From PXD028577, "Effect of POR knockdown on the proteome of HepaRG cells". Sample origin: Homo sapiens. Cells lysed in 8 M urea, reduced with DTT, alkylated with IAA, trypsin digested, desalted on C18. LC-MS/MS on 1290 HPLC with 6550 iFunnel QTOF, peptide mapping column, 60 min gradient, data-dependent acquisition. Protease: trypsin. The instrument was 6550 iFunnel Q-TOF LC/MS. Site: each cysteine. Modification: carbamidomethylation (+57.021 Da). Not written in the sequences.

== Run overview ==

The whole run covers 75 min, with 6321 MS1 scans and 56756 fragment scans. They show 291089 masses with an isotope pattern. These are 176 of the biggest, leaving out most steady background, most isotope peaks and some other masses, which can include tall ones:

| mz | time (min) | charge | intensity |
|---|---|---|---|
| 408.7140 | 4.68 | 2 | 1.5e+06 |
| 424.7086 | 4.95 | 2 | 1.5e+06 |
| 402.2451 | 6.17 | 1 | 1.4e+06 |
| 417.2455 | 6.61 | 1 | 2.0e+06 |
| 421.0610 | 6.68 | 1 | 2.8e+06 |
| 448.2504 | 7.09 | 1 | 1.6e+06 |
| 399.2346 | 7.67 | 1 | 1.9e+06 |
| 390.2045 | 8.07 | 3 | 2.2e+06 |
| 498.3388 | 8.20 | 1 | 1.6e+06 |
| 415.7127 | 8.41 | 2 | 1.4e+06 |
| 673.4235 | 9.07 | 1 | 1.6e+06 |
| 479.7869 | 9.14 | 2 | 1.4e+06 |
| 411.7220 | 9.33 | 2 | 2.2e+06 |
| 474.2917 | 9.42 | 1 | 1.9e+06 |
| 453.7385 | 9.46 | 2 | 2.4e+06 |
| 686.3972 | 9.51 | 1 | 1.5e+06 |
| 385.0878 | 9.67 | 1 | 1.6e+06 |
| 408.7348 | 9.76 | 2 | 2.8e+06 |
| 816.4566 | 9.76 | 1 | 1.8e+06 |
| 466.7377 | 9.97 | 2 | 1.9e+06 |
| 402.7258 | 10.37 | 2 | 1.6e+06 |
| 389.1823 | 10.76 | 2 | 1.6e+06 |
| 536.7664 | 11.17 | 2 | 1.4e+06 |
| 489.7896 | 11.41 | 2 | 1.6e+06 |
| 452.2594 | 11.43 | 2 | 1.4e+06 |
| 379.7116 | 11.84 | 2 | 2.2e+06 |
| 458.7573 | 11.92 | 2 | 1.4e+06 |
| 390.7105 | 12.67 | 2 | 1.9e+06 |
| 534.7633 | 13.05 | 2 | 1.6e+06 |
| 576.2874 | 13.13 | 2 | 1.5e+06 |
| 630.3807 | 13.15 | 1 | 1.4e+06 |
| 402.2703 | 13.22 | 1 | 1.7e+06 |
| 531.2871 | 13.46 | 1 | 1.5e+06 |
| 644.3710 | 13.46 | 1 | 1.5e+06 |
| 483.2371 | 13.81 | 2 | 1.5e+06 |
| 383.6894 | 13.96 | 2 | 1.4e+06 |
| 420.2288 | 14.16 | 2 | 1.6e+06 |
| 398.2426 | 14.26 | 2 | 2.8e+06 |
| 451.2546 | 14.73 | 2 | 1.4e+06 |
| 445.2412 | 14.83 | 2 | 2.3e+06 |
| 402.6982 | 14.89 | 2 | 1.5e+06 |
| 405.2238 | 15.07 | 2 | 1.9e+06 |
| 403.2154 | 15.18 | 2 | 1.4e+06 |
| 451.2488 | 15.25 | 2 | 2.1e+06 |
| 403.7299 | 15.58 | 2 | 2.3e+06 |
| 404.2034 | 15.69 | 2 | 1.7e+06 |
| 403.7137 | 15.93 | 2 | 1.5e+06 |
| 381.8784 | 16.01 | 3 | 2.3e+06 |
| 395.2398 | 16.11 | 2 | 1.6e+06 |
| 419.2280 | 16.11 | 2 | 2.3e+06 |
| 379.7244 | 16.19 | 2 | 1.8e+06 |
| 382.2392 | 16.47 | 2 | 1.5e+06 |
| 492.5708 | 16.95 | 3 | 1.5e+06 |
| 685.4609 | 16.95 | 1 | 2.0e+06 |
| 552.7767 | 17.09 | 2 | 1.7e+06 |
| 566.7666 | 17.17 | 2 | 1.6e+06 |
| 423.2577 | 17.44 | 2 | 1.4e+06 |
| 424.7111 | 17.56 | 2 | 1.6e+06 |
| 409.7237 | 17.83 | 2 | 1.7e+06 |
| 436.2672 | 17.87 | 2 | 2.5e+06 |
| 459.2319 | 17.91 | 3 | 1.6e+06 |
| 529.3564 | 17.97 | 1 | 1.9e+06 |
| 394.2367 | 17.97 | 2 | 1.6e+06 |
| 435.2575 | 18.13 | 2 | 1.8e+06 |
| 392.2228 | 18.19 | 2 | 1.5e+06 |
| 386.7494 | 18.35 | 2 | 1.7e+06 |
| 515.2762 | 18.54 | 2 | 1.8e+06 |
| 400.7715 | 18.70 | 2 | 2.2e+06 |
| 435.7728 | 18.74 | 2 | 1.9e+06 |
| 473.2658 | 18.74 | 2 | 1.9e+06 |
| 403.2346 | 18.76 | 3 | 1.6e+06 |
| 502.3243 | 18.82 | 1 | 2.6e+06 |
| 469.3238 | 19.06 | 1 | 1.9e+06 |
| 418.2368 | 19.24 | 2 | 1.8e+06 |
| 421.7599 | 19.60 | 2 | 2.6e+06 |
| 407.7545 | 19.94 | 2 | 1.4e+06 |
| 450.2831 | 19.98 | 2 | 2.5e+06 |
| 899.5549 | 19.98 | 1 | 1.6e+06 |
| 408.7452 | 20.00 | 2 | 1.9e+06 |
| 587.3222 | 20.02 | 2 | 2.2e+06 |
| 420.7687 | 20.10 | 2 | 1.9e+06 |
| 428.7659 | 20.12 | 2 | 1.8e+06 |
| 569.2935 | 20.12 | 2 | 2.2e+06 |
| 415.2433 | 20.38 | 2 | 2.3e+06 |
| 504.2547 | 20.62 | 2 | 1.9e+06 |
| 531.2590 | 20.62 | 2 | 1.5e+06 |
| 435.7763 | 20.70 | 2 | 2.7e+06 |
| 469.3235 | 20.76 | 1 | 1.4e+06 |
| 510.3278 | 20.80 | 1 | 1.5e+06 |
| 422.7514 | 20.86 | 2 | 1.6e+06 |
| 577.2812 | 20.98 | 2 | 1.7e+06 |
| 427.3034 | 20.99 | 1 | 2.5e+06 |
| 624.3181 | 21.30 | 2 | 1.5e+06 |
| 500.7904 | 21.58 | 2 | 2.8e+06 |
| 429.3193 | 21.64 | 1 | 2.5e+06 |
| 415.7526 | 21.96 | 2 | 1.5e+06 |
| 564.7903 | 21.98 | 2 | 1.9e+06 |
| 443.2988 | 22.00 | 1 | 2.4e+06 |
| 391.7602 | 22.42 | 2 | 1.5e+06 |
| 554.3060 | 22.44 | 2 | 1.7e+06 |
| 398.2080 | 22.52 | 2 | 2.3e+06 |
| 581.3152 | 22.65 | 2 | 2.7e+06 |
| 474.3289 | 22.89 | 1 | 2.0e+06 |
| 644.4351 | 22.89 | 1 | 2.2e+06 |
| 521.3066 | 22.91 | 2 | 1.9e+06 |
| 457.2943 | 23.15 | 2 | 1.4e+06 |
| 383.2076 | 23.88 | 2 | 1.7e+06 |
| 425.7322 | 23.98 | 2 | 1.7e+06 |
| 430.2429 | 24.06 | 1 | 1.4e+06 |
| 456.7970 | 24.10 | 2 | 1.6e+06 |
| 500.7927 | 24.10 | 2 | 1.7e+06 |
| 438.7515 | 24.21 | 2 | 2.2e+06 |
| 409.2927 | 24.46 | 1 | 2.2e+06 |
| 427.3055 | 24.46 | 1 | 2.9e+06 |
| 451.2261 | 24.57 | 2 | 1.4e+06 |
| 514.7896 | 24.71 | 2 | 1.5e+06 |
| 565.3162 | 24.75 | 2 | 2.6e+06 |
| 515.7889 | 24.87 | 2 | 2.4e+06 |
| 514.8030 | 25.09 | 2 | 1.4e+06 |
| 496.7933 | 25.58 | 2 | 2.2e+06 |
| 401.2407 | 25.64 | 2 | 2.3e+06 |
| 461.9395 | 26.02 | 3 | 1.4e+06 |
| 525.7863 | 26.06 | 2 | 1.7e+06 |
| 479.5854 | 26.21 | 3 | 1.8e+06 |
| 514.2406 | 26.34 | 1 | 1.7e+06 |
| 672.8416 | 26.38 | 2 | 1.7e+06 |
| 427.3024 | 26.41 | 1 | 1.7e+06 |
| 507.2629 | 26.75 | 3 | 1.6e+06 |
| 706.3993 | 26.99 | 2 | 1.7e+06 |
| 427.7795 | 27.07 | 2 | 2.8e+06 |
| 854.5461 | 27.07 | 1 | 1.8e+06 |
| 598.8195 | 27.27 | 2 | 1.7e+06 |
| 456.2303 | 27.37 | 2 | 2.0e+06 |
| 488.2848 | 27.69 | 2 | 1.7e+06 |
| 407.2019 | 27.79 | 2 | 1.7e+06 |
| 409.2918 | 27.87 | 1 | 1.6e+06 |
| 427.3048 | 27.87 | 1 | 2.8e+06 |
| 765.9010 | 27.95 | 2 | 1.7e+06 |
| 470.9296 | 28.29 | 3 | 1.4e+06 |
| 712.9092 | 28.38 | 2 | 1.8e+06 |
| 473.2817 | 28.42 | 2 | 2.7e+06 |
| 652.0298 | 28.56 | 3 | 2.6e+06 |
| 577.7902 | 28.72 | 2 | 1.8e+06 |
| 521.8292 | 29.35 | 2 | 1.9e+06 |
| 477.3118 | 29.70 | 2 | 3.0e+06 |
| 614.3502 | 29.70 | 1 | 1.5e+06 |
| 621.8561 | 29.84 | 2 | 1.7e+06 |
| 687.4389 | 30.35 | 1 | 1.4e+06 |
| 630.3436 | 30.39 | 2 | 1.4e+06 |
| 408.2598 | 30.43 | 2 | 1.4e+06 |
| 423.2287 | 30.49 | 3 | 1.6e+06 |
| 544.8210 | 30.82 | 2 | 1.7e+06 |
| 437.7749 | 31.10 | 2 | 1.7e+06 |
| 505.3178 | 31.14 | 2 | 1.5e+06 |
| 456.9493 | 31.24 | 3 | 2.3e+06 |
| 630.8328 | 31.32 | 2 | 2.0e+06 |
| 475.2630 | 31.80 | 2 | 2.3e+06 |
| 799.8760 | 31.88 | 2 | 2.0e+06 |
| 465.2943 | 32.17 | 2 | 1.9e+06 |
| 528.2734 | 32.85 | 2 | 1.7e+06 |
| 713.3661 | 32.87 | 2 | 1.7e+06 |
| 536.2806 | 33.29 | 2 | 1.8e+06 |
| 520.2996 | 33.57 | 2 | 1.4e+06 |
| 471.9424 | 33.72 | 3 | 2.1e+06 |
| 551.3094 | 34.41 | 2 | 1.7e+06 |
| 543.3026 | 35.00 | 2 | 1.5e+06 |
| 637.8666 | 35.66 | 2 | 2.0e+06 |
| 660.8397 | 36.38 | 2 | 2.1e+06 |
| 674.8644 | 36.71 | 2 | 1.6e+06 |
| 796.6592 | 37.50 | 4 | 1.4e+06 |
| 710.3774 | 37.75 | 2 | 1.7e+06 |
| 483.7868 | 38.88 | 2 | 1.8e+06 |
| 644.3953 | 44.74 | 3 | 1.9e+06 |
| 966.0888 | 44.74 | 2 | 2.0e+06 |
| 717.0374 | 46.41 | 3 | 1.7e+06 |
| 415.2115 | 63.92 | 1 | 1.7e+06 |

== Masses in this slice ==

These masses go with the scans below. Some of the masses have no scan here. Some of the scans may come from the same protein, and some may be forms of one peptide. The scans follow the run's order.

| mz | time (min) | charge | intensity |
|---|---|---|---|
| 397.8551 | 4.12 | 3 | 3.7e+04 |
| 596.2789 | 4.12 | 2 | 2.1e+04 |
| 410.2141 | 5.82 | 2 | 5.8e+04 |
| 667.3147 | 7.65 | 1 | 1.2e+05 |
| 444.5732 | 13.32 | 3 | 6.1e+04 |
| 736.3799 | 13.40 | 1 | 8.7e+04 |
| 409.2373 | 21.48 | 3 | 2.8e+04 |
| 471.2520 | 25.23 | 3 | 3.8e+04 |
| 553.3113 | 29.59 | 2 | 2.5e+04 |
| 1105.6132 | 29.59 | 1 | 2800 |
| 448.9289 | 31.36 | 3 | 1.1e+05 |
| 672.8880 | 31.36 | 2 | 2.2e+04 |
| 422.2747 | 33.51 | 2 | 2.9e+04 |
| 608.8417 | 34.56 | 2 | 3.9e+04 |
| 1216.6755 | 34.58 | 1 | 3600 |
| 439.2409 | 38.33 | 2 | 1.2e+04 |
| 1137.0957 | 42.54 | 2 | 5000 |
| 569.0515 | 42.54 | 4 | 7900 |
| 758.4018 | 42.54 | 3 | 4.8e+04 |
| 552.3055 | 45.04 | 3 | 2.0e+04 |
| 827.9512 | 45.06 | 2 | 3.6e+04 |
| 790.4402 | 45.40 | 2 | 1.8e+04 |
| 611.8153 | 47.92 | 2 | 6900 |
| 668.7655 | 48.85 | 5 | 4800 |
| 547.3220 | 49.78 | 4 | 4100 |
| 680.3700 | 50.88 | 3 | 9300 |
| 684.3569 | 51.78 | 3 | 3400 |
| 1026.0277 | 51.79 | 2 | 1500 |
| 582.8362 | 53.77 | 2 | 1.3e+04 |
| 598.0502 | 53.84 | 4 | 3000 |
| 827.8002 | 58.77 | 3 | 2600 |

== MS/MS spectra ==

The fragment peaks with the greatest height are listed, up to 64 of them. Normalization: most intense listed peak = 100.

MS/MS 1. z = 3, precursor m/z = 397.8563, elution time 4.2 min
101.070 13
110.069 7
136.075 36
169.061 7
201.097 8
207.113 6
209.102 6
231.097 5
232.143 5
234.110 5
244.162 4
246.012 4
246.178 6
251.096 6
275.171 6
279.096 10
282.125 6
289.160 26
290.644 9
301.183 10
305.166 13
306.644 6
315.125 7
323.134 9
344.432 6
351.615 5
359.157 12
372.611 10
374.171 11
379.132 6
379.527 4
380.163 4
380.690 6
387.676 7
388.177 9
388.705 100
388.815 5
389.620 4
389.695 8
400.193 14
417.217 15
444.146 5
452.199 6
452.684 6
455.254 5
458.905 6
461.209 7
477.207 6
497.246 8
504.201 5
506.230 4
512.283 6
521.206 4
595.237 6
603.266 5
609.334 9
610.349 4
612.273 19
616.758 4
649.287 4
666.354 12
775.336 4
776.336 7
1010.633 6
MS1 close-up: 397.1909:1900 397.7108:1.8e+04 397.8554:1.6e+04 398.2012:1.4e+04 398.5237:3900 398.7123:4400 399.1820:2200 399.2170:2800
ID: NRPEDYQGGR [confident, 99%]
Source protein: Protein disulfide-isomerase A6 (PDIA6, Q15084)
Matched peaks: 232.14: y2, 289.16: y3, 417.22: y4, 290.64: y5++, 461.21: y8++, 497.25: b4, 612.27: b5, 306.64: b5++, 775.34: b6, 388.18: b6++, 452.20: b7++, 400.19: y4-NH3, 595.24: b5-NH3, 101.07: immonium Q, 136.08: immonium Y

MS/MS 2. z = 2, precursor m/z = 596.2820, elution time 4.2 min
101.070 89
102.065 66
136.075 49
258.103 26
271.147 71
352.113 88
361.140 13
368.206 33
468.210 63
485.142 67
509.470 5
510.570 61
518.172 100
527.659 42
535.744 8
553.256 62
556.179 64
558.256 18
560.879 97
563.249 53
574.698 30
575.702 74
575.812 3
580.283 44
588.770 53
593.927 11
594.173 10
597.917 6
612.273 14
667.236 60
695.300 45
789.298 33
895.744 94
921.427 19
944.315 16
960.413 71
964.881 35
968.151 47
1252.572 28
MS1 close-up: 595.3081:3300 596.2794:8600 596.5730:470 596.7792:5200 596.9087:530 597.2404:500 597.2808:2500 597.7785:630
ID: NRPEDYQGGR [probable, 90%]
Source protein: Protein disulfide-isomerase A6 (PDIA6, Q15084)
Matched peaks: 580.28: y5, 695.30: y6, 271.15: b2, 368.21: b3, 612.27: b5, 960.41: b8, 563.25: y5-NH3, 101.07: immonium Q, 136.08: immonium Y

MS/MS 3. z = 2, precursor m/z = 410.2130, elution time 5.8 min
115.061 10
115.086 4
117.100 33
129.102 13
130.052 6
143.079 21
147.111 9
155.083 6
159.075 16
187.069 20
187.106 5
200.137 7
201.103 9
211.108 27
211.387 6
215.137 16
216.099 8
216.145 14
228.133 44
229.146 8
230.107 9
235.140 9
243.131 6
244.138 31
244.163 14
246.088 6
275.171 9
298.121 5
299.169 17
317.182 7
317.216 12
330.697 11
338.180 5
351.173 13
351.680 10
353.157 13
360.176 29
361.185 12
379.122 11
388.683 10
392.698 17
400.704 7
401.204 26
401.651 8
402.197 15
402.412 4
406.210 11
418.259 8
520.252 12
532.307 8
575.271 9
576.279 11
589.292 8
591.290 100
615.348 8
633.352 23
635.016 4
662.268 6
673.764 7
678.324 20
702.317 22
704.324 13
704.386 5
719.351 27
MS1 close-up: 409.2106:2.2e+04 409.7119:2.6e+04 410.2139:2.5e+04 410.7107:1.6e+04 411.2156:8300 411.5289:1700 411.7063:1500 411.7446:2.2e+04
ID: DATNTGIK [probable, 95%]
Source protein: Methionine aminopeptidase 2 (METAP2, P50579)
Matched peaks: 147.11: y1, 317.22: y3, 418.26: y4, 532.31: y5, 633.35: y6, 317.18: y6++, 704.39: y7, 187.07: b2, 129.10: y1-H2O, 615.35: y6-H2O, 159.08: a2, 401.20: precursor-H2O++
Likely also present: VQANMGAK (2+, m/z 409.71): 228.13: b2, 275.17: y3, 299.17: b3, 406.21: y4, 520.25: y5, 591.29: y6

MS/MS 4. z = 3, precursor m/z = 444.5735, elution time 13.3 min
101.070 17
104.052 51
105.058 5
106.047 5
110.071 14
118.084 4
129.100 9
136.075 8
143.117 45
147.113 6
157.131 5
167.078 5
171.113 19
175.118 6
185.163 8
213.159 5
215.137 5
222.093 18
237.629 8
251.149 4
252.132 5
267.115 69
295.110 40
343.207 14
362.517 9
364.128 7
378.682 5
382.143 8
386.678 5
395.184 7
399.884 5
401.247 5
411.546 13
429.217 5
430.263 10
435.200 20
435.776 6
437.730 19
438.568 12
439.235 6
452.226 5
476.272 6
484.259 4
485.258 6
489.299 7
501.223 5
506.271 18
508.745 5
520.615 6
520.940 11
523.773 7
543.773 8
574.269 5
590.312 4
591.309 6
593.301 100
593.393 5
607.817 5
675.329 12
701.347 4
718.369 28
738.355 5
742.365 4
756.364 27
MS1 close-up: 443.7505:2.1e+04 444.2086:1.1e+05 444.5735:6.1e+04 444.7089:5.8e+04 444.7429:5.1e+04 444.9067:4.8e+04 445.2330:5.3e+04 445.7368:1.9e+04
ID: HLGGHEGTIPSKV [probable, 90%]
Source protein: Acyl-coenzyme A thioesterase 1 (ACOT1, Q86TX2) (or a close relative)
Matched peaks: 118.08: y1, 430.26: y4, 484.26: y9++, 251.15: b2, 395.18: b8++, 543.77: b11++, 607.82: b12++, 438.57: precursor-H2O+++, 110.07: immonium H
Likely also present: MYSYPAR (2+, m/z 444.21): 175.12: y1, 295.11: b2, 343.21: y3, 382.14: b3, 506.27: y4, 593.30: y5, 756.36: y6

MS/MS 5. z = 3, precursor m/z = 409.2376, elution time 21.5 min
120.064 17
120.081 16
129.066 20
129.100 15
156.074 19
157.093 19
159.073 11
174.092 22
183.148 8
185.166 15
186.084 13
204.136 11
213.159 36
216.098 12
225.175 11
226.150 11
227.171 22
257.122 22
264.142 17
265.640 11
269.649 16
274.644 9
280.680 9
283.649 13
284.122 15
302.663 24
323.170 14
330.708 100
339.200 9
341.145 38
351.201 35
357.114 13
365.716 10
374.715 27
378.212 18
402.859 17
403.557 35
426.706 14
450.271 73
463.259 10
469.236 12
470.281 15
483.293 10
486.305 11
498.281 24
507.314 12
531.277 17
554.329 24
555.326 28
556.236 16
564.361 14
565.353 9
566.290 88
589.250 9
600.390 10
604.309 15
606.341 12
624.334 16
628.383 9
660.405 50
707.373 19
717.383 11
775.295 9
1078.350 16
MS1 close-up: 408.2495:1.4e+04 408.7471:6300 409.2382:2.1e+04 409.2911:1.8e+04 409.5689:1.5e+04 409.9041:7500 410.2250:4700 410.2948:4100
ID: KPGPGEPLVFGK [probable, 90%]
Source protein: Branched-chain-amino-acid aminotransferase, mitochondrial (BCAT2, O15382)
Matched peaks: 204.14: y2, 351.20: y3, 450.27: y4, 660.41: y6, 330.71: y6++, 566.29: b6, 283.65: b6++, 129.10: y1-H2O, 463.26: y9-H2O++, 274.64: b6-H2O++, 323.17: b7-H2O++, 403.56: precursor-NH3+++, 284.12: int PGE, 341.15: int GPGE, 120.08: immonium F

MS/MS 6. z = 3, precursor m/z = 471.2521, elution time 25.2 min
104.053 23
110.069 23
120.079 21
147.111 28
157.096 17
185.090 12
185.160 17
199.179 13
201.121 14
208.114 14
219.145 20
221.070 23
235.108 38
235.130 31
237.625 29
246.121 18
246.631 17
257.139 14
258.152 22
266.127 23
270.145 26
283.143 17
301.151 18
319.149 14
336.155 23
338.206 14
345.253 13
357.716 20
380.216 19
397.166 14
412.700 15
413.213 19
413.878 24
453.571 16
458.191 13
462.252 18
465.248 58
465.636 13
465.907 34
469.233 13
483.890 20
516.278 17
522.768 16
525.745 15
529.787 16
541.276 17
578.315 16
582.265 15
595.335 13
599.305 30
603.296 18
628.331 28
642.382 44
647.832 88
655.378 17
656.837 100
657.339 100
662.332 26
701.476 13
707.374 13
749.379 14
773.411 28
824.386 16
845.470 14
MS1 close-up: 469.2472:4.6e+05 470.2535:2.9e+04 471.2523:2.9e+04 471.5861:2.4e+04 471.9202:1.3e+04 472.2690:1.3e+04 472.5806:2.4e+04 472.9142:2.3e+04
ID: VGTPHFMAPEVVK [confident, 99%]
Source protein: Peripheral plasma membrane protein CASK (CASK, O14936)
Matched peaks: 147.11: y1, 345.25: y3, 642.38: y6, 773.41: y7, 628.33: y11++, 656.84: y12++, 157.10: b2, 246.63: b5++, 647.83: y12-H2O++, 237.63: b5-H2O++, 465.25: precursor-H2O+++, 104.05: immonium M, 110.07: immonium H, 120.08: immonium F, 657.34: y12++ M+1

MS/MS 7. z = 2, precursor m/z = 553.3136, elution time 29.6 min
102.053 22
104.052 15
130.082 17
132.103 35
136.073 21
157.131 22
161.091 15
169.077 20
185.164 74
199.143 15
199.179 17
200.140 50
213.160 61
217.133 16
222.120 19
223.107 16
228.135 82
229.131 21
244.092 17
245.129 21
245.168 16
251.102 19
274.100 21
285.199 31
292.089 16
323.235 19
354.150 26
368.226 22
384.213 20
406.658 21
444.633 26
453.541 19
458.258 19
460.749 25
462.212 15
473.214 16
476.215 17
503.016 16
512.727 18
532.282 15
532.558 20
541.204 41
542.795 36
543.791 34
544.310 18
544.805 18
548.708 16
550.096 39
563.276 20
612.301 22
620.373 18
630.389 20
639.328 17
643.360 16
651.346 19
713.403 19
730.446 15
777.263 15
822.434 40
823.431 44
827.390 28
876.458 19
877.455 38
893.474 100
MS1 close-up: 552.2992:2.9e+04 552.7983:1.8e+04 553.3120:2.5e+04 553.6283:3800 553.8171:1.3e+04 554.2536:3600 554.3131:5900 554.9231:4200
ID: VLASDAAAFLK [probable, 90%]
Source protein: Epidermal growth factor receptor substrate 15 (EPS15, P42566)
Matched peaks: 620.37: y6, 822.43: y8, 893.47: y9, 213.16: b2, 876.46: y9-NH3, 185.16: a2, 544.31: precursor-H2O++, 544.81: precursor-NH3++

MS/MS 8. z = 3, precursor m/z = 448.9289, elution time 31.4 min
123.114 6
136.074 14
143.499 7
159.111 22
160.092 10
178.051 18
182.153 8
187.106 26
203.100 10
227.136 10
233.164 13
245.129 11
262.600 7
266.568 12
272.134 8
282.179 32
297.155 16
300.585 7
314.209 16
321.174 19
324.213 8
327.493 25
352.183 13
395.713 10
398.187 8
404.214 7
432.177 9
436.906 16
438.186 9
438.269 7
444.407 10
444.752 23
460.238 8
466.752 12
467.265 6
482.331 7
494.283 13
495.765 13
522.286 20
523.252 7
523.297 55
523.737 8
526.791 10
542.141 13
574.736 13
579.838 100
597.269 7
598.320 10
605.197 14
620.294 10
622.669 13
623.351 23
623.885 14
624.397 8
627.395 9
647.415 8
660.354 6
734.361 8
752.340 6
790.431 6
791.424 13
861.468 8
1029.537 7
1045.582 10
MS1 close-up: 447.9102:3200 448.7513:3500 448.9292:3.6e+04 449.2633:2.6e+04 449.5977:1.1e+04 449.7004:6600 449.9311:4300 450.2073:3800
ID: VSILAAIDEASKK [confident, 99%]
Source protein: Apolipoprotein A-I (APOA1, P15497, Bos taurus), a common contaminant
Matched peaks: 790.43: y7, 395.71: y7++, 861.47: y8, 466.75: y9++, 1045.58: y10, 523.30: y10++, 579.84: y11++, 623.35: y12++, 187.11: b2, 282.18: b3-H2O, 159.11: a2

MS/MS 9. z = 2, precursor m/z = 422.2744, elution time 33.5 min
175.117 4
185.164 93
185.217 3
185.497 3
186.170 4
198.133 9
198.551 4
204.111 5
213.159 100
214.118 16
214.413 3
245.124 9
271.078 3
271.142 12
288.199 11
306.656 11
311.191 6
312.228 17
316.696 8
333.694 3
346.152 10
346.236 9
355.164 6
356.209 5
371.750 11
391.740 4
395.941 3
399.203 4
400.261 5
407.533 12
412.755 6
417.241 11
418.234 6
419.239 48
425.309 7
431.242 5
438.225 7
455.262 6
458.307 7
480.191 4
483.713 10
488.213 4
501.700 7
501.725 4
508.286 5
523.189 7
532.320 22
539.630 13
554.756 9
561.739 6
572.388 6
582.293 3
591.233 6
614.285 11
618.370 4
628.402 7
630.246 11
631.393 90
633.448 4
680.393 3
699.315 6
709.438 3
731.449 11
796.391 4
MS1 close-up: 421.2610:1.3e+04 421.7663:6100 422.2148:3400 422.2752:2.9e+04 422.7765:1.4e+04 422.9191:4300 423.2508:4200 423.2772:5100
ID: LVVLPFR [probable, 90%]
Source protein: Cleavage and polyadenylation specificity factor subunit 1 (CPSF1, Q10570)
Matched peaks: 175.12: y1, 419.24: y3, 532.32: y4, 631.39: y5, 213.16: b2, 312.23: b3, 425.31: b4, 185.16: a2

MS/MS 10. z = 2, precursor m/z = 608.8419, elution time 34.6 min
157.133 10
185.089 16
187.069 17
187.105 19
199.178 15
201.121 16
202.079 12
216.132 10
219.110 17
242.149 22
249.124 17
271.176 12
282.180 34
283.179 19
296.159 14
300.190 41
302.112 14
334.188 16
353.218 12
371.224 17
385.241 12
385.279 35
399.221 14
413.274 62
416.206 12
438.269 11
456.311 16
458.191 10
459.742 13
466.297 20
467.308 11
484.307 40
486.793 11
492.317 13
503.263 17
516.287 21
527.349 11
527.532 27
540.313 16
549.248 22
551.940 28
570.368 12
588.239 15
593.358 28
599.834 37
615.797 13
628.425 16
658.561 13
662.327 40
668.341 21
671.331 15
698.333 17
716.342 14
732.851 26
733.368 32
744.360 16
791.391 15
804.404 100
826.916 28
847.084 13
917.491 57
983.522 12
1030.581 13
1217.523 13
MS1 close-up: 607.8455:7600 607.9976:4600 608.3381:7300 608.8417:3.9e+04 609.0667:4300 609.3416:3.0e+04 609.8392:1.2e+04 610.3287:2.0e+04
Against scan 8, the neutral mass is about 128.10 Da lighter. The peaks in common include scan 8's b2. Shifted by that mass: that scan's y7 to 662.33 (y6 here), y8 to 733.37 (y7 here), y10 to 917.49 (y9 here).
ID: VSILAAIDEASK [confident, 99%]
Source protein: Apolipoprotein A-I (APOA1, P15497, Bos taurus), a common contaminant
Matched peaks: 549.25: y5, 662.33: y6, 733.37: y7, 804.40: y8, 917.49: y9, 1030.58: y10, 187.11: b2, 300.19: b3, 413.27: b4, 484.31: b5, 983.52: b10, 216.13: y2-H2O, 416.21: y4-H2O, 716.34: y7-NH3, 282.18: b3-H2O, 466.30: b5-H2O, 385.28: a4, 599.83: precursor-H2O++, 201.12: int SI, 385.24: int SILA

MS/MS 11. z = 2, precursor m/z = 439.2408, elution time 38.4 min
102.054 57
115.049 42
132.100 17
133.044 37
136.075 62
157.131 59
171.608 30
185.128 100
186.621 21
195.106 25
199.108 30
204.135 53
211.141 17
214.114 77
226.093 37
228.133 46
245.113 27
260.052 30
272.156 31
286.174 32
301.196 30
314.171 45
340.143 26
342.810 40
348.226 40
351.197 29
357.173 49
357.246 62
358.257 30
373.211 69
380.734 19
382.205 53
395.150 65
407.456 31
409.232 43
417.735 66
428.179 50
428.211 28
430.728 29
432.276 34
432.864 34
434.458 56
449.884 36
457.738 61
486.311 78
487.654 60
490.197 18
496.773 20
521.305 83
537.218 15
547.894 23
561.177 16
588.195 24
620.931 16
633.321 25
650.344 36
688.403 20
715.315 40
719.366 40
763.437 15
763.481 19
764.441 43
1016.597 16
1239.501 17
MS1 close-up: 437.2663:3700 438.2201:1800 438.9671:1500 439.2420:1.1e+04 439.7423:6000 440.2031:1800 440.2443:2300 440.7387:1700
ID: [Carbamyl]-ALEAVFGK [probable, 90%]
Source protein: RNA-binding motif protein, X chromosome (RBMX, P38159)
Matched peaks: 204.14: y2, 351.20: y3, 521.31: y5, 650.34: y6, 763.44: y7, 115.05: b1, 228.13: b2, 357.17: b3, 428.21: b4, 633.32: y6-NH3, 373.21: y7-H2O++, 430.73: precursor-NH3++, 314.17: int LEA, 102.05: immonium E

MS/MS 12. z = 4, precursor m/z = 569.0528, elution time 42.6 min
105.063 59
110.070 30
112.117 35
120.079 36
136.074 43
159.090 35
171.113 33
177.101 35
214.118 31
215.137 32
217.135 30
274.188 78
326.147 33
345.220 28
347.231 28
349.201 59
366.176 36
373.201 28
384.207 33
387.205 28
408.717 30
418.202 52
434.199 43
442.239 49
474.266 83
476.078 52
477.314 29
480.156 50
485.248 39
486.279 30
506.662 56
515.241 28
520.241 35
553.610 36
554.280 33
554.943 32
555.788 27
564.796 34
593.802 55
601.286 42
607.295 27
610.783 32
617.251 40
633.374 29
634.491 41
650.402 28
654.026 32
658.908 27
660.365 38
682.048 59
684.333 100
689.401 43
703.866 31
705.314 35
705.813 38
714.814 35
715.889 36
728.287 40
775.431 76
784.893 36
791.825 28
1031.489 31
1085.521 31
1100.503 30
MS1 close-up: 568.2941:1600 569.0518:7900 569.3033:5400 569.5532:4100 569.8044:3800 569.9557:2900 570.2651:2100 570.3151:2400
ID: FVTHVSDWGALATISTLEAVR [probable, 90%]
Source protein: Protein CREG1 (CREG1, O75629)
Matched peaks: 274.19: y2, 345.22: y3, 474.27: y4, 775.43: y7, 485.25: b4, 515.24: b9++, 1100.50: b10, 607.30: b11++, 486.28: y9-H2O++, 684.33: b13-H2O++, 564.80: precursor-NH3++++, 110.07: immonium H, 120.08: immonium F, 159.09: immonium W

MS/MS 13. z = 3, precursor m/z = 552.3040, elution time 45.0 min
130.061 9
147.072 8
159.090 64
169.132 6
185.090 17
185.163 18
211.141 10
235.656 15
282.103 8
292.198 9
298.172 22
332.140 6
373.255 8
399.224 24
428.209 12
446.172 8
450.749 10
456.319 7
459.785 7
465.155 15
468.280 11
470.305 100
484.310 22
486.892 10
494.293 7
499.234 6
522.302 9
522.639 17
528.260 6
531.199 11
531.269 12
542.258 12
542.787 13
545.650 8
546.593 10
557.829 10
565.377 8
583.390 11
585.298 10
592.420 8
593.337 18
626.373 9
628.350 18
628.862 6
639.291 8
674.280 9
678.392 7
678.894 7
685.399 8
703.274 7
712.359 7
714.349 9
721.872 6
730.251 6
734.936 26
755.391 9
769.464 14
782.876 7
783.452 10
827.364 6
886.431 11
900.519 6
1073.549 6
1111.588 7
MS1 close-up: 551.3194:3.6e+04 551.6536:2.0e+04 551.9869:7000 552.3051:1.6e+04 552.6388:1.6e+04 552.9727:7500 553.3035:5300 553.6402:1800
ID: VLDAIDQMWLPVVR [confident, 99%]
Source protein: Phosphoglycerate mutase 1 (PGAM1, P18669) (or a close relative)
Matched peaks: 373.26: y3, 470.31: y4, 235.66: y4++, 583.39: y5, 292.20: y5++, 769.46: y6, 900.52: y7, 721.87: y12++, 399.22: b4, 755.39: b7, 886.43: b8, 494.29: b5-H2O, 185.16: a2, 428.21: int AIDQ, 528.26: int MWLP, 159.09: immonium W

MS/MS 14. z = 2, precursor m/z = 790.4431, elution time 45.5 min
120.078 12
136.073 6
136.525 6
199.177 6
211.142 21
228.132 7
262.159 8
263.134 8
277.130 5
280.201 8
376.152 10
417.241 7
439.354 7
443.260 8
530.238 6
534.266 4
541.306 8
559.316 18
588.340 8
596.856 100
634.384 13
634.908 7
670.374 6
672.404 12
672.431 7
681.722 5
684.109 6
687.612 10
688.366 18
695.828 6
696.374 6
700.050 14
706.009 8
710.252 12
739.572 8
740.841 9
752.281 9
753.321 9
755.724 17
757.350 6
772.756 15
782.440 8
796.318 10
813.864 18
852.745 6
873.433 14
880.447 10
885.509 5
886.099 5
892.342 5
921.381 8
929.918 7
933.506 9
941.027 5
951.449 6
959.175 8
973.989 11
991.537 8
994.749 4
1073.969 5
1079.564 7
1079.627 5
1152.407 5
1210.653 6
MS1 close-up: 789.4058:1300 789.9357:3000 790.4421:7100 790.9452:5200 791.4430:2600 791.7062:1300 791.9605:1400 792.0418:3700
ID: [Gln->pyro-Glu]-QIYPPINVLPSLSR [probable, 90%]
Source protein: V-type proton ATPase subunit B, brain isoform (ATP6V1B2, P21281) (or a close relative)
Matched peaks: 559.32: y5, 672.40: y6, 885.51: y8, 443.26: y8++, 596.86: y11++, 541.31: y5-H2O, 588.34: y11-NH3++, 136.07: immonium Y

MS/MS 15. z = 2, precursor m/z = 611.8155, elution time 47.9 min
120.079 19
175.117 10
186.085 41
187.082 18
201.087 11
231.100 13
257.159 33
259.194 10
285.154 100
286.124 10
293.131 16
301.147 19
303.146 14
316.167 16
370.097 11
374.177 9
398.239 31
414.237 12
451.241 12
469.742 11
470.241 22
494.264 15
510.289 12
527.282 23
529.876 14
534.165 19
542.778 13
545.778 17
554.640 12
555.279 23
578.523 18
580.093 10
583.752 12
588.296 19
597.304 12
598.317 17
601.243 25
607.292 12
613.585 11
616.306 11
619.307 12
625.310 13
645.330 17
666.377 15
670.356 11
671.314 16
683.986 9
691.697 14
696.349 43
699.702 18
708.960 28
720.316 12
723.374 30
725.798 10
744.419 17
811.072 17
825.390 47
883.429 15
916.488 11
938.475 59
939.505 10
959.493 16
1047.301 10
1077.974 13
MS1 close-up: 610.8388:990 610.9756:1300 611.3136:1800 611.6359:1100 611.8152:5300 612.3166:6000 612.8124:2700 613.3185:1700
ID: [Carbamyl]-AAVLEAMTAFR [probable, 90%]
Source protein: Delta-aminolevulinic acid dehydratase (ALAD, P13716)
Matched peaks: 175.12: y1, 494.26: y4, 625.31: y5, 696.35: y6, 825.39: y7, 938.48: y8, 469.74: y8++, 186.09: b2, 285.15: b3, 398.24: b4, 527.28: b5, 598.32: b6, 607.29: y5-H2O, 883.43: b9-H2O, 257.16: a3, 201.09: int EA, 120.08: immonium F

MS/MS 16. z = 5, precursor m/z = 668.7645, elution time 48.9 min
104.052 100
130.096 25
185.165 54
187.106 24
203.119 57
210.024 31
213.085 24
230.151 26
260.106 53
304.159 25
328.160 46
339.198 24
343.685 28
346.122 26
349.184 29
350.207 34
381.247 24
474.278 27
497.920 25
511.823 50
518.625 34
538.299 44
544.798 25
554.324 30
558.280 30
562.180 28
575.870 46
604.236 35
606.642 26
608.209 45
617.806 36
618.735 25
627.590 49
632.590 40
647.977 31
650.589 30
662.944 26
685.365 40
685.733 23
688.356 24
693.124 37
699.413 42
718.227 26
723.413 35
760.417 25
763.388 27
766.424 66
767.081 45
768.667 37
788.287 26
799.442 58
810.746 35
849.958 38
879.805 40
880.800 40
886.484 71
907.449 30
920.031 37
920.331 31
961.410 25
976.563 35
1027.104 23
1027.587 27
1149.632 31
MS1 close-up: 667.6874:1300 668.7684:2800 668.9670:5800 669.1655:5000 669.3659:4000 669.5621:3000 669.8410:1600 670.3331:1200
ID: QAALGIMQMVEDTLIEHAHTKPLLPSQLVR [probable, 90%]
Source protein: Insulin-degrading enzyme (IDE, P14735)
Matched peaks: 699.41: y6, 350.21: y6++, 511.82: y9++, 575.87: y10++, 920.03: y16++, 976.56: y17++, 1027.10: y18++, 723.41: y19+++, 766.42: y20+++, 799.44: y21+++, 554.32: b6, 685.37: b7, 346.12: int EDT, 104.05: immonium M

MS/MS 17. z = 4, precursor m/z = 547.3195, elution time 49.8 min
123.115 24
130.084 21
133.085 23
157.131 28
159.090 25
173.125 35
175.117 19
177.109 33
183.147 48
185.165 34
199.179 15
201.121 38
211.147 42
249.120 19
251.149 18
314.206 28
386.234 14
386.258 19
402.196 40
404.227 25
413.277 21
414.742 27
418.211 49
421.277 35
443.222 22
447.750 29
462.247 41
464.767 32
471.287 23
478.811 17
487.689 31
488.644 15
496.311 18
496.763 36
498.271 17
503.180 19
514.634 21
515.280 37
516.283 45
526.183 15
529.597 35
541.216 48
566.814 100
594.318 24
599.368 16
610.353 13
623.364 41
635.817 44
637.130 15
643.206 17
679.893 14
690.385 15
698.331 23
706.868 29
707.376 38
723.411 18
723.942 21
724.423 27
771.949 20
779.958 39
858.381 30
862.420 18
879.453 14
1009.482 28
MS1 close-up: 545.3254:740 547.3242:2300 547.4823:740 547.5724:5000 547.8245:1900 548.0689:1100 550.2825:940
ID: SSINILLSLLPLPHHFGTVK [probable, 90%]
Source protein: Ral GTPase-activating protein subunit beta (RALGAPB, Q86X10)
Matched peaks: 566.81: y10++, 623.36: y11++, 679.89: y12++, 723.41: y13++, 779.96: y14++, 402.20: b4, 515.28: b5, 130.08: y1-NH3, 386.23: y4-H2O, 610.35: b6-H2O, 724.42: b7-NH3, 314.21: int LLS, 421.28: int LPLP

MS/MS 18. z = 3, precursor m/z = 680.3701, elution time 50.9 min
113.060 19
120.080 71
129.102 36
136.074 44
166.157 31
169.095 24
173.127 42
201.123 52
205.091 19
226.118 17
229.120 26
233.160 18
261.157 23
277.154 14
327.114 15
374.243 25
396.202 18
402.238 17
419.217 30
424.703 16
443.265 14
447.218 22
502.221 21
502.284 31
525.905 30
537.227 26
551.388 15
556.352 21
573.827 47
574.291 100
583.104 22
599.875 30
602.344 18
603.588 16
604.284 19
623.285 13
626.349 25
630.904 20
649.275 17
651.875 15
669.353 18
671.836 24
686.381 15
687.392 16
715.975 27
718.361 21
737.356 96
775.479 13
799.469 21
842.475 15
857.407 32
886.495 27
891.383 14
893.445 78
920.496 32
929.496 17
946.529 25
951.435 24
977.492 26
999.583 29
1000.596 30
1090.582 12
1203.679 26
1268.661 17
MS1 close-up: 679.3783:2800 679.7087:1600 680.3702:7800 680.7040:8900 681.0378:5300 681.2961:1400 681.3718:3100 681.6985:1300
ID: VTPQSLFILFGVYGDVQR [confident, 99%]
Source protein: Polypyrimidine tract-binding protein 1 (PTBP1, P26599)
Matched peaks: 402.24: y3, 574.29: y5, 737.36: y6, 893.45: y8, 201.12: b2, 626.35: b6, 886.50: b8, 999.58: b9, 1203.68: b11, 173.13: a2, 374.24: int LFI, 686.38: int PQSLFI, 120.08: immonium F, 136.07: immonium Y

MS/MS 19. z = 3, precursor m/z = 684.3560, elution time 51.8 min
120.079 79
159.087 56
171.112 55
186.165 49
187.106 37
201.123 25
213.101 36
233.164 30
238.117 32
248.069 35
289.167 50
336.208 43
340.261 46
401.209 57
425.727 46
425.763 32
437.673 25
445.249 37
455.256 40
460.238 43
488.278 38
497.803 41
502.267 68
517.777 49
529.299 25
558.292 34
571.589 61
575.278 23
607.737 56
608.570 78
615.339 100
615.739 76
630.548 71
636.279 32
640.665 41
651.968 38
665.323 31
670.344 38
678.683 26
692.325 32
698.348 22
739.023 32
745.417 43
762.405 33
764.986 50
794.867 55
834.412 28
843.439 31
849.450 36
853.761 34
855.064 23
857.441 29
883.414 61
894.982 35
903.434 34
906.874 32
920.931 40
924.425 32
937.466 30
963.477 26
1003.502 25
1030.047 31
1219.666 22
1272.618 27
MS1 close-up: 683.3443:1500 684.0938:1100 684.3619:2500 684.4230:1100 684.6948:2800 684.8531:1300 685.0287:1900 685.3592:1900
ID: LFGASCPVAVLSSFLTPER [probable, 90%]
Source protein: Alpha-mannosidase 2C1 (MAN2C1, Q9NTJ4)
Matched peaks: 401.21: y3, 502.27: y4, 615.34: y5, 762.41: y6, 849.45: y7, 1219.67: y11, 636.28: b6, 903.43: b9, 460.24: y8-NH3++, 233.16: a2, 678.68: precursor-NH3+++, 120.08: immonium F

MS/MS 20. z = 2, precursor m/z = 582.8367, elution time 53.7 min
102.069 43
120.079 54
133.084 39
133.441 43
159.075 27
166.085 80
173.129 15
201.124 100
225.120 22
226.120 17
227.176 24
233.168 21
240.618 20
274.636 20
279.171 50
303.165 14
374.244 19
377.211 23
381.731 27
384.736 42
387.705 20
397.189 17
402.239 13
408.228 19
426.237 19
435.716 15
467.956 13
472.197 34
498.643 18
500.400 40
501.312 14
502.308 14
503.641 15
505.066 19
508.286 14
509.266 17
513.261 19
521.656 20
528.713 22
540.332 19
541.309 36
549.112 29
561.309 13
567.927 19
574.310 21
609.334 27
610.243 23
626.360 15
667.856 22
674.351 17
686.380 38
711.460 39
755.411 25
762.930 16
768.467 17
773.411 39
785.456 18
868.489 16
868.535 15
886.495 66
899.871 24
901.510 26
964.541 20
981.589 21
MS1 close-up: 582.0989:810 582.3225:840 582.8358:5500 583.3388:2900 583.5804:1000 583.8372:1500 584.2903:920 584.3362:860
ID: VTPQSLFILF [confident, 99%]
Source protein: Polypyrimidine tract-binding protein 1 (PTBP1, P26599)
Matched peaks: 166.09: y1, 279.17: y2, 964.54: y8, 201.12: b2, 426.24: b4, 513.26: b5, 773.41: b7, 886.50: b8, 755.41: b7-H2O, 868.49: b8-H2O, 173.13: a2, 574.31: precursor-NH3++, 686.38: int PQSLFI, 120.08: immonium F

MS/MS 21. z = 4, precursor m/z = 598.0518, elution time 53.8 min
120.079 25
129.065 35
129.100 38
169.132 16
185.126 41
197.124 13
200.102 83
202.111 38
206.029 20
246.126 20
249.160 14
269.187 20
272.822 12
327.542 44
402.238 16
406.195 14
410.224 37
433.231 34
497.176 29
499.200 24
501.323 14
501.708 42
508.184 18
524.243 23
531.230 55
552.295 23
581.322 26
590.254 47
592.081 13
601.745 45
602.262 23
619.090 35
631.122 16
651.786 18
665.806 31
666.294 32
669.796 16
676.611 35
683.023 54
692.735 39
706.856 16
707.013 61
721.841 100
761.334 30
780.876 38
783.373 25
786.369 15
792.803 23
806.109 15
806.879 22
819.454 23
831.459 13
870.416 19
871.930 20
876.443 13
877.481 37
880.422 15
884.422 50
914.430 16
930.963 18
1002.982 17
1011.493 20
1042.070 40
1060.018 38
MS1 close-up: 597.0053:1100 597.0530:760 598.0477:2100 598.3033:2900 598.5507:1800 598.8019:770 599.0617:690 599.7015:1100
ID: AGAAPYVQAFDSLLAGPVAEYLK with a potassium ion in place of a proton (+37.956 Da) (unlocalised) [possible, 40%]; or none of these [possible, 60%]
Source protein: Adenylyl cyclase-associated protein 1 (CAP1, Q01518), if the peptide is right
Matched peaks: 552.30: y4, 819.45: y7, 410.22: y7++, 780.88: y14++, 880.42: y16++, 1011.49: y18++, 1060.02: y19++, 129.07: b2, 200.10: b3, 129.10: y1-H2O, 871.93: y16-NH3++, 1002.98: y18-NH3++, 120.08: immonium F

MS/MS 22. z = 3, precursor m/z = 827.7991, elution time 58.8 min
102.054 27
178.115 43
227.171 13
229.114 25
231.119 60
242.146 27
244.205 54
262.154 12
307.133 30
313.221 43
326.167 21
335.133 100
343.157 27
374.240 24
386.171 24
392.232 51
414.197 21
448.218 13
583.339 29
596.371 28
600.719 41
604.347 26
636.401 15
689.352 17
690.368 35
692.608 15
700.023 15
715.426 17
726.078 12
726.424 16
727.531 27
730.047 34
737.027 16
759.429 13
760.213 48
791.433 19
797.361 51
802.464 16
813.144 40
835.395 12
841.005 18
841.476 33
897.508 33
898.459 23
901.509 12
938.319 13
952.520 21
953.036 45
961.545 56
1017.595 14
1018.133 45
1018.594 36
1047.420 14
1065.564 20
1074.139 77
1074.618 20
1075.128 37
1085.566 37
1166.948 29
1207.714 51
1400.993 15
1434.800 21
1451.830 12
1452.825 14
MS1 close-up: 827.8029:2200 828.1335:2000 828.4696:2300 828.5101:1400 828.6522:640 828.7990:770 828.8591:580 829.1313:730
ID: [Carbamyl]-YQLLQLVEPFGVISNHLILNK [unlikely, 35%]; or none of these [likely, 65%]
Source protein: Matrin-3 (MATR3, P43243), if the peptide is right
Matched peaks: 374.24: y3, 1207.71: y11, 1451.83: y13, 726.42: y13++, 1017.60: y18++, 1074.14: y19++, 335.13: b2, 448.22: b3, 689.35: b5, 901.51: b7, 1434.80: y13-NH3, 952.52: y17-NH3++, 102.05: immonium E, 1452.83: y13 M+1

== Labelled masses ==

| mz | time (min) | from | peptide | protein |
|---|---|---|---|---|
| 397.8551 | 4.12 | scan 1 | NRPEDYQGGR | PDIA6 |
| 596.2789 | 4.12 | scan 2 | NRPEDYQGGR | PDIA6 |
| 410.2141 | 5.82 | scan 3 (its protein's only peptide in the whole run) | DATNTGIK | METAP2 (rests on one peptide) |
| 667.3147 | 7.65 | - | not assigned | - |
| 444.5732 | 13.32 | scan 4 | HLGGHEGTIPSKV | ACOT1 (or a close relative) |
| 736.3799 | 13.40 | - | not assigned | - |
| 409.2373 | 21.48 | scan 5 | KPGPGEPLVFGK | BCAT2 |
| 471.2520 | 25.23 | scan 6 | VGTPHFMAPEVVK | CASK |
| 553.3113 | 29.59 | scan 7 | VLASDAAAFLK | EPS15 |
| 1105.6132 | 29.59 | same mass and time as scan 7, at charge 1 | VLASDAAAFLK | EPS15 |
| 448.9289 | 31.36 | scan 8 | VSILAAIDEASKK | APOA1 of Bos taurus, a contaminant |
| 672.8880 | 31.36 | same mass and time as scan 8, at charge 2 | VSILAAIDEASKK | APOA1 of Bos taurus, a contaminant |
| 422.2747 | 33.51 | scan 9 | LVVLPFR | CPSF1 |
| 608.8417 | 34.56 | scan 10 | VSILAAIDEASK | APOA1 of Bos taurus, a contaminant |
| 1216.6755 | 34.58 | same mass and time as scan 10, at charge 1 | VSILAAIDEASK | APOA1 of Bos taurus, a contaminant |
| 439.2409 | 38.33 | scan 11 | [Carbamyl]-ALEAVFGK | RBMX |
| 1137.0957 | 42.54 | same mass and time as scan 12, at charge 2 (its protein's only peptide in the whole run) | FVTHVSDWGALATISTLEAVR | CREG1 (rests on one peptide) |
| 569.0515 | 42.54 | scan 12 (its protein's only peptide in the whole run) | FVTHVSDWGALATISTLEAVR | CREG1 (rests on one peptide) |
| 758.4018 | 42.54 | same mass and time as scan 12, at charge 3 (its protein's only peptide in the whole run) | FVTHVSDWGALATISTLEAVR | CREG1 (rests on one peptide) |
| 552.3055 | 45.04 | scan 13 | VLDAIDQMWLPVVR | PGAM1 (or a close relative) |
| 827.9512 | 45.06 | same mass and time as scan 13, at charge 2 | VLDAIDQMWLPVVR | PGAM1 (or a close relative) |
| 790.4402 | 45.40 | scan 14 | [Gln->pyro-Glu]-QIYPPINVLPSLSR | ATP6V1B2 (or a close relative) |
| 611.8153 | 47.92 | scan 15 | [Carbamyl]-AAVLEAMTAFR | ALAD |
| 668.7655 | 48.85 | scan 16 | QAALGIMQMVEDTLIEHAHTKPLLPSQLVR | IDE |
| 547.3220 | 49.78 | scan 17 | SSINILLSLLPLPHHFGTVK | RALGAPB |
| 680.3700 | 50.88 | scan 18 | VTPQSLFILFGVYGDVQR | PTBP1 |
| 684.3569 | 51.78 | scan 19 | LFGASCPVAVLSSFLTPER | MAN2C1 |
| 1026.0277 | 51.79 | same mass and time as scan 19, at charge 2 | LFGASCPVAVLSSFLTPER | MAN2C1 |
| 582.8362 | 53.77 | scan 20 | VTPQSLFILF | PTBP1 |
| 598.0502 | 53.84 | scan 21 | AGAAPYVQAFDSLLAGPVAEYLK with a potassium ion in place of a proton (+37.956 Da); the site is not settled (only a guess) | CAP1, if the peptide is right |
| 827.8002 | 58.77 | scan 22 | [Carbamyl]-YQLLQLVEPFGVISNHLILNK (only a guess) | MATR3, if the peptide is right |

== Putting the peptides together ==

- Scans 8 and 10: 2 peptides of Apolipoprotein A-I (APOA1, P15497, Bos taurus), a common contaminant. These scans cover residues 249-261 of its 265 residues.
- Scans 18 and 20: 2 peptides of Polypyrimidine tract-binding protein 1 (PTBP1, P26599). These scans cover residues 375-392 of its 557 residues.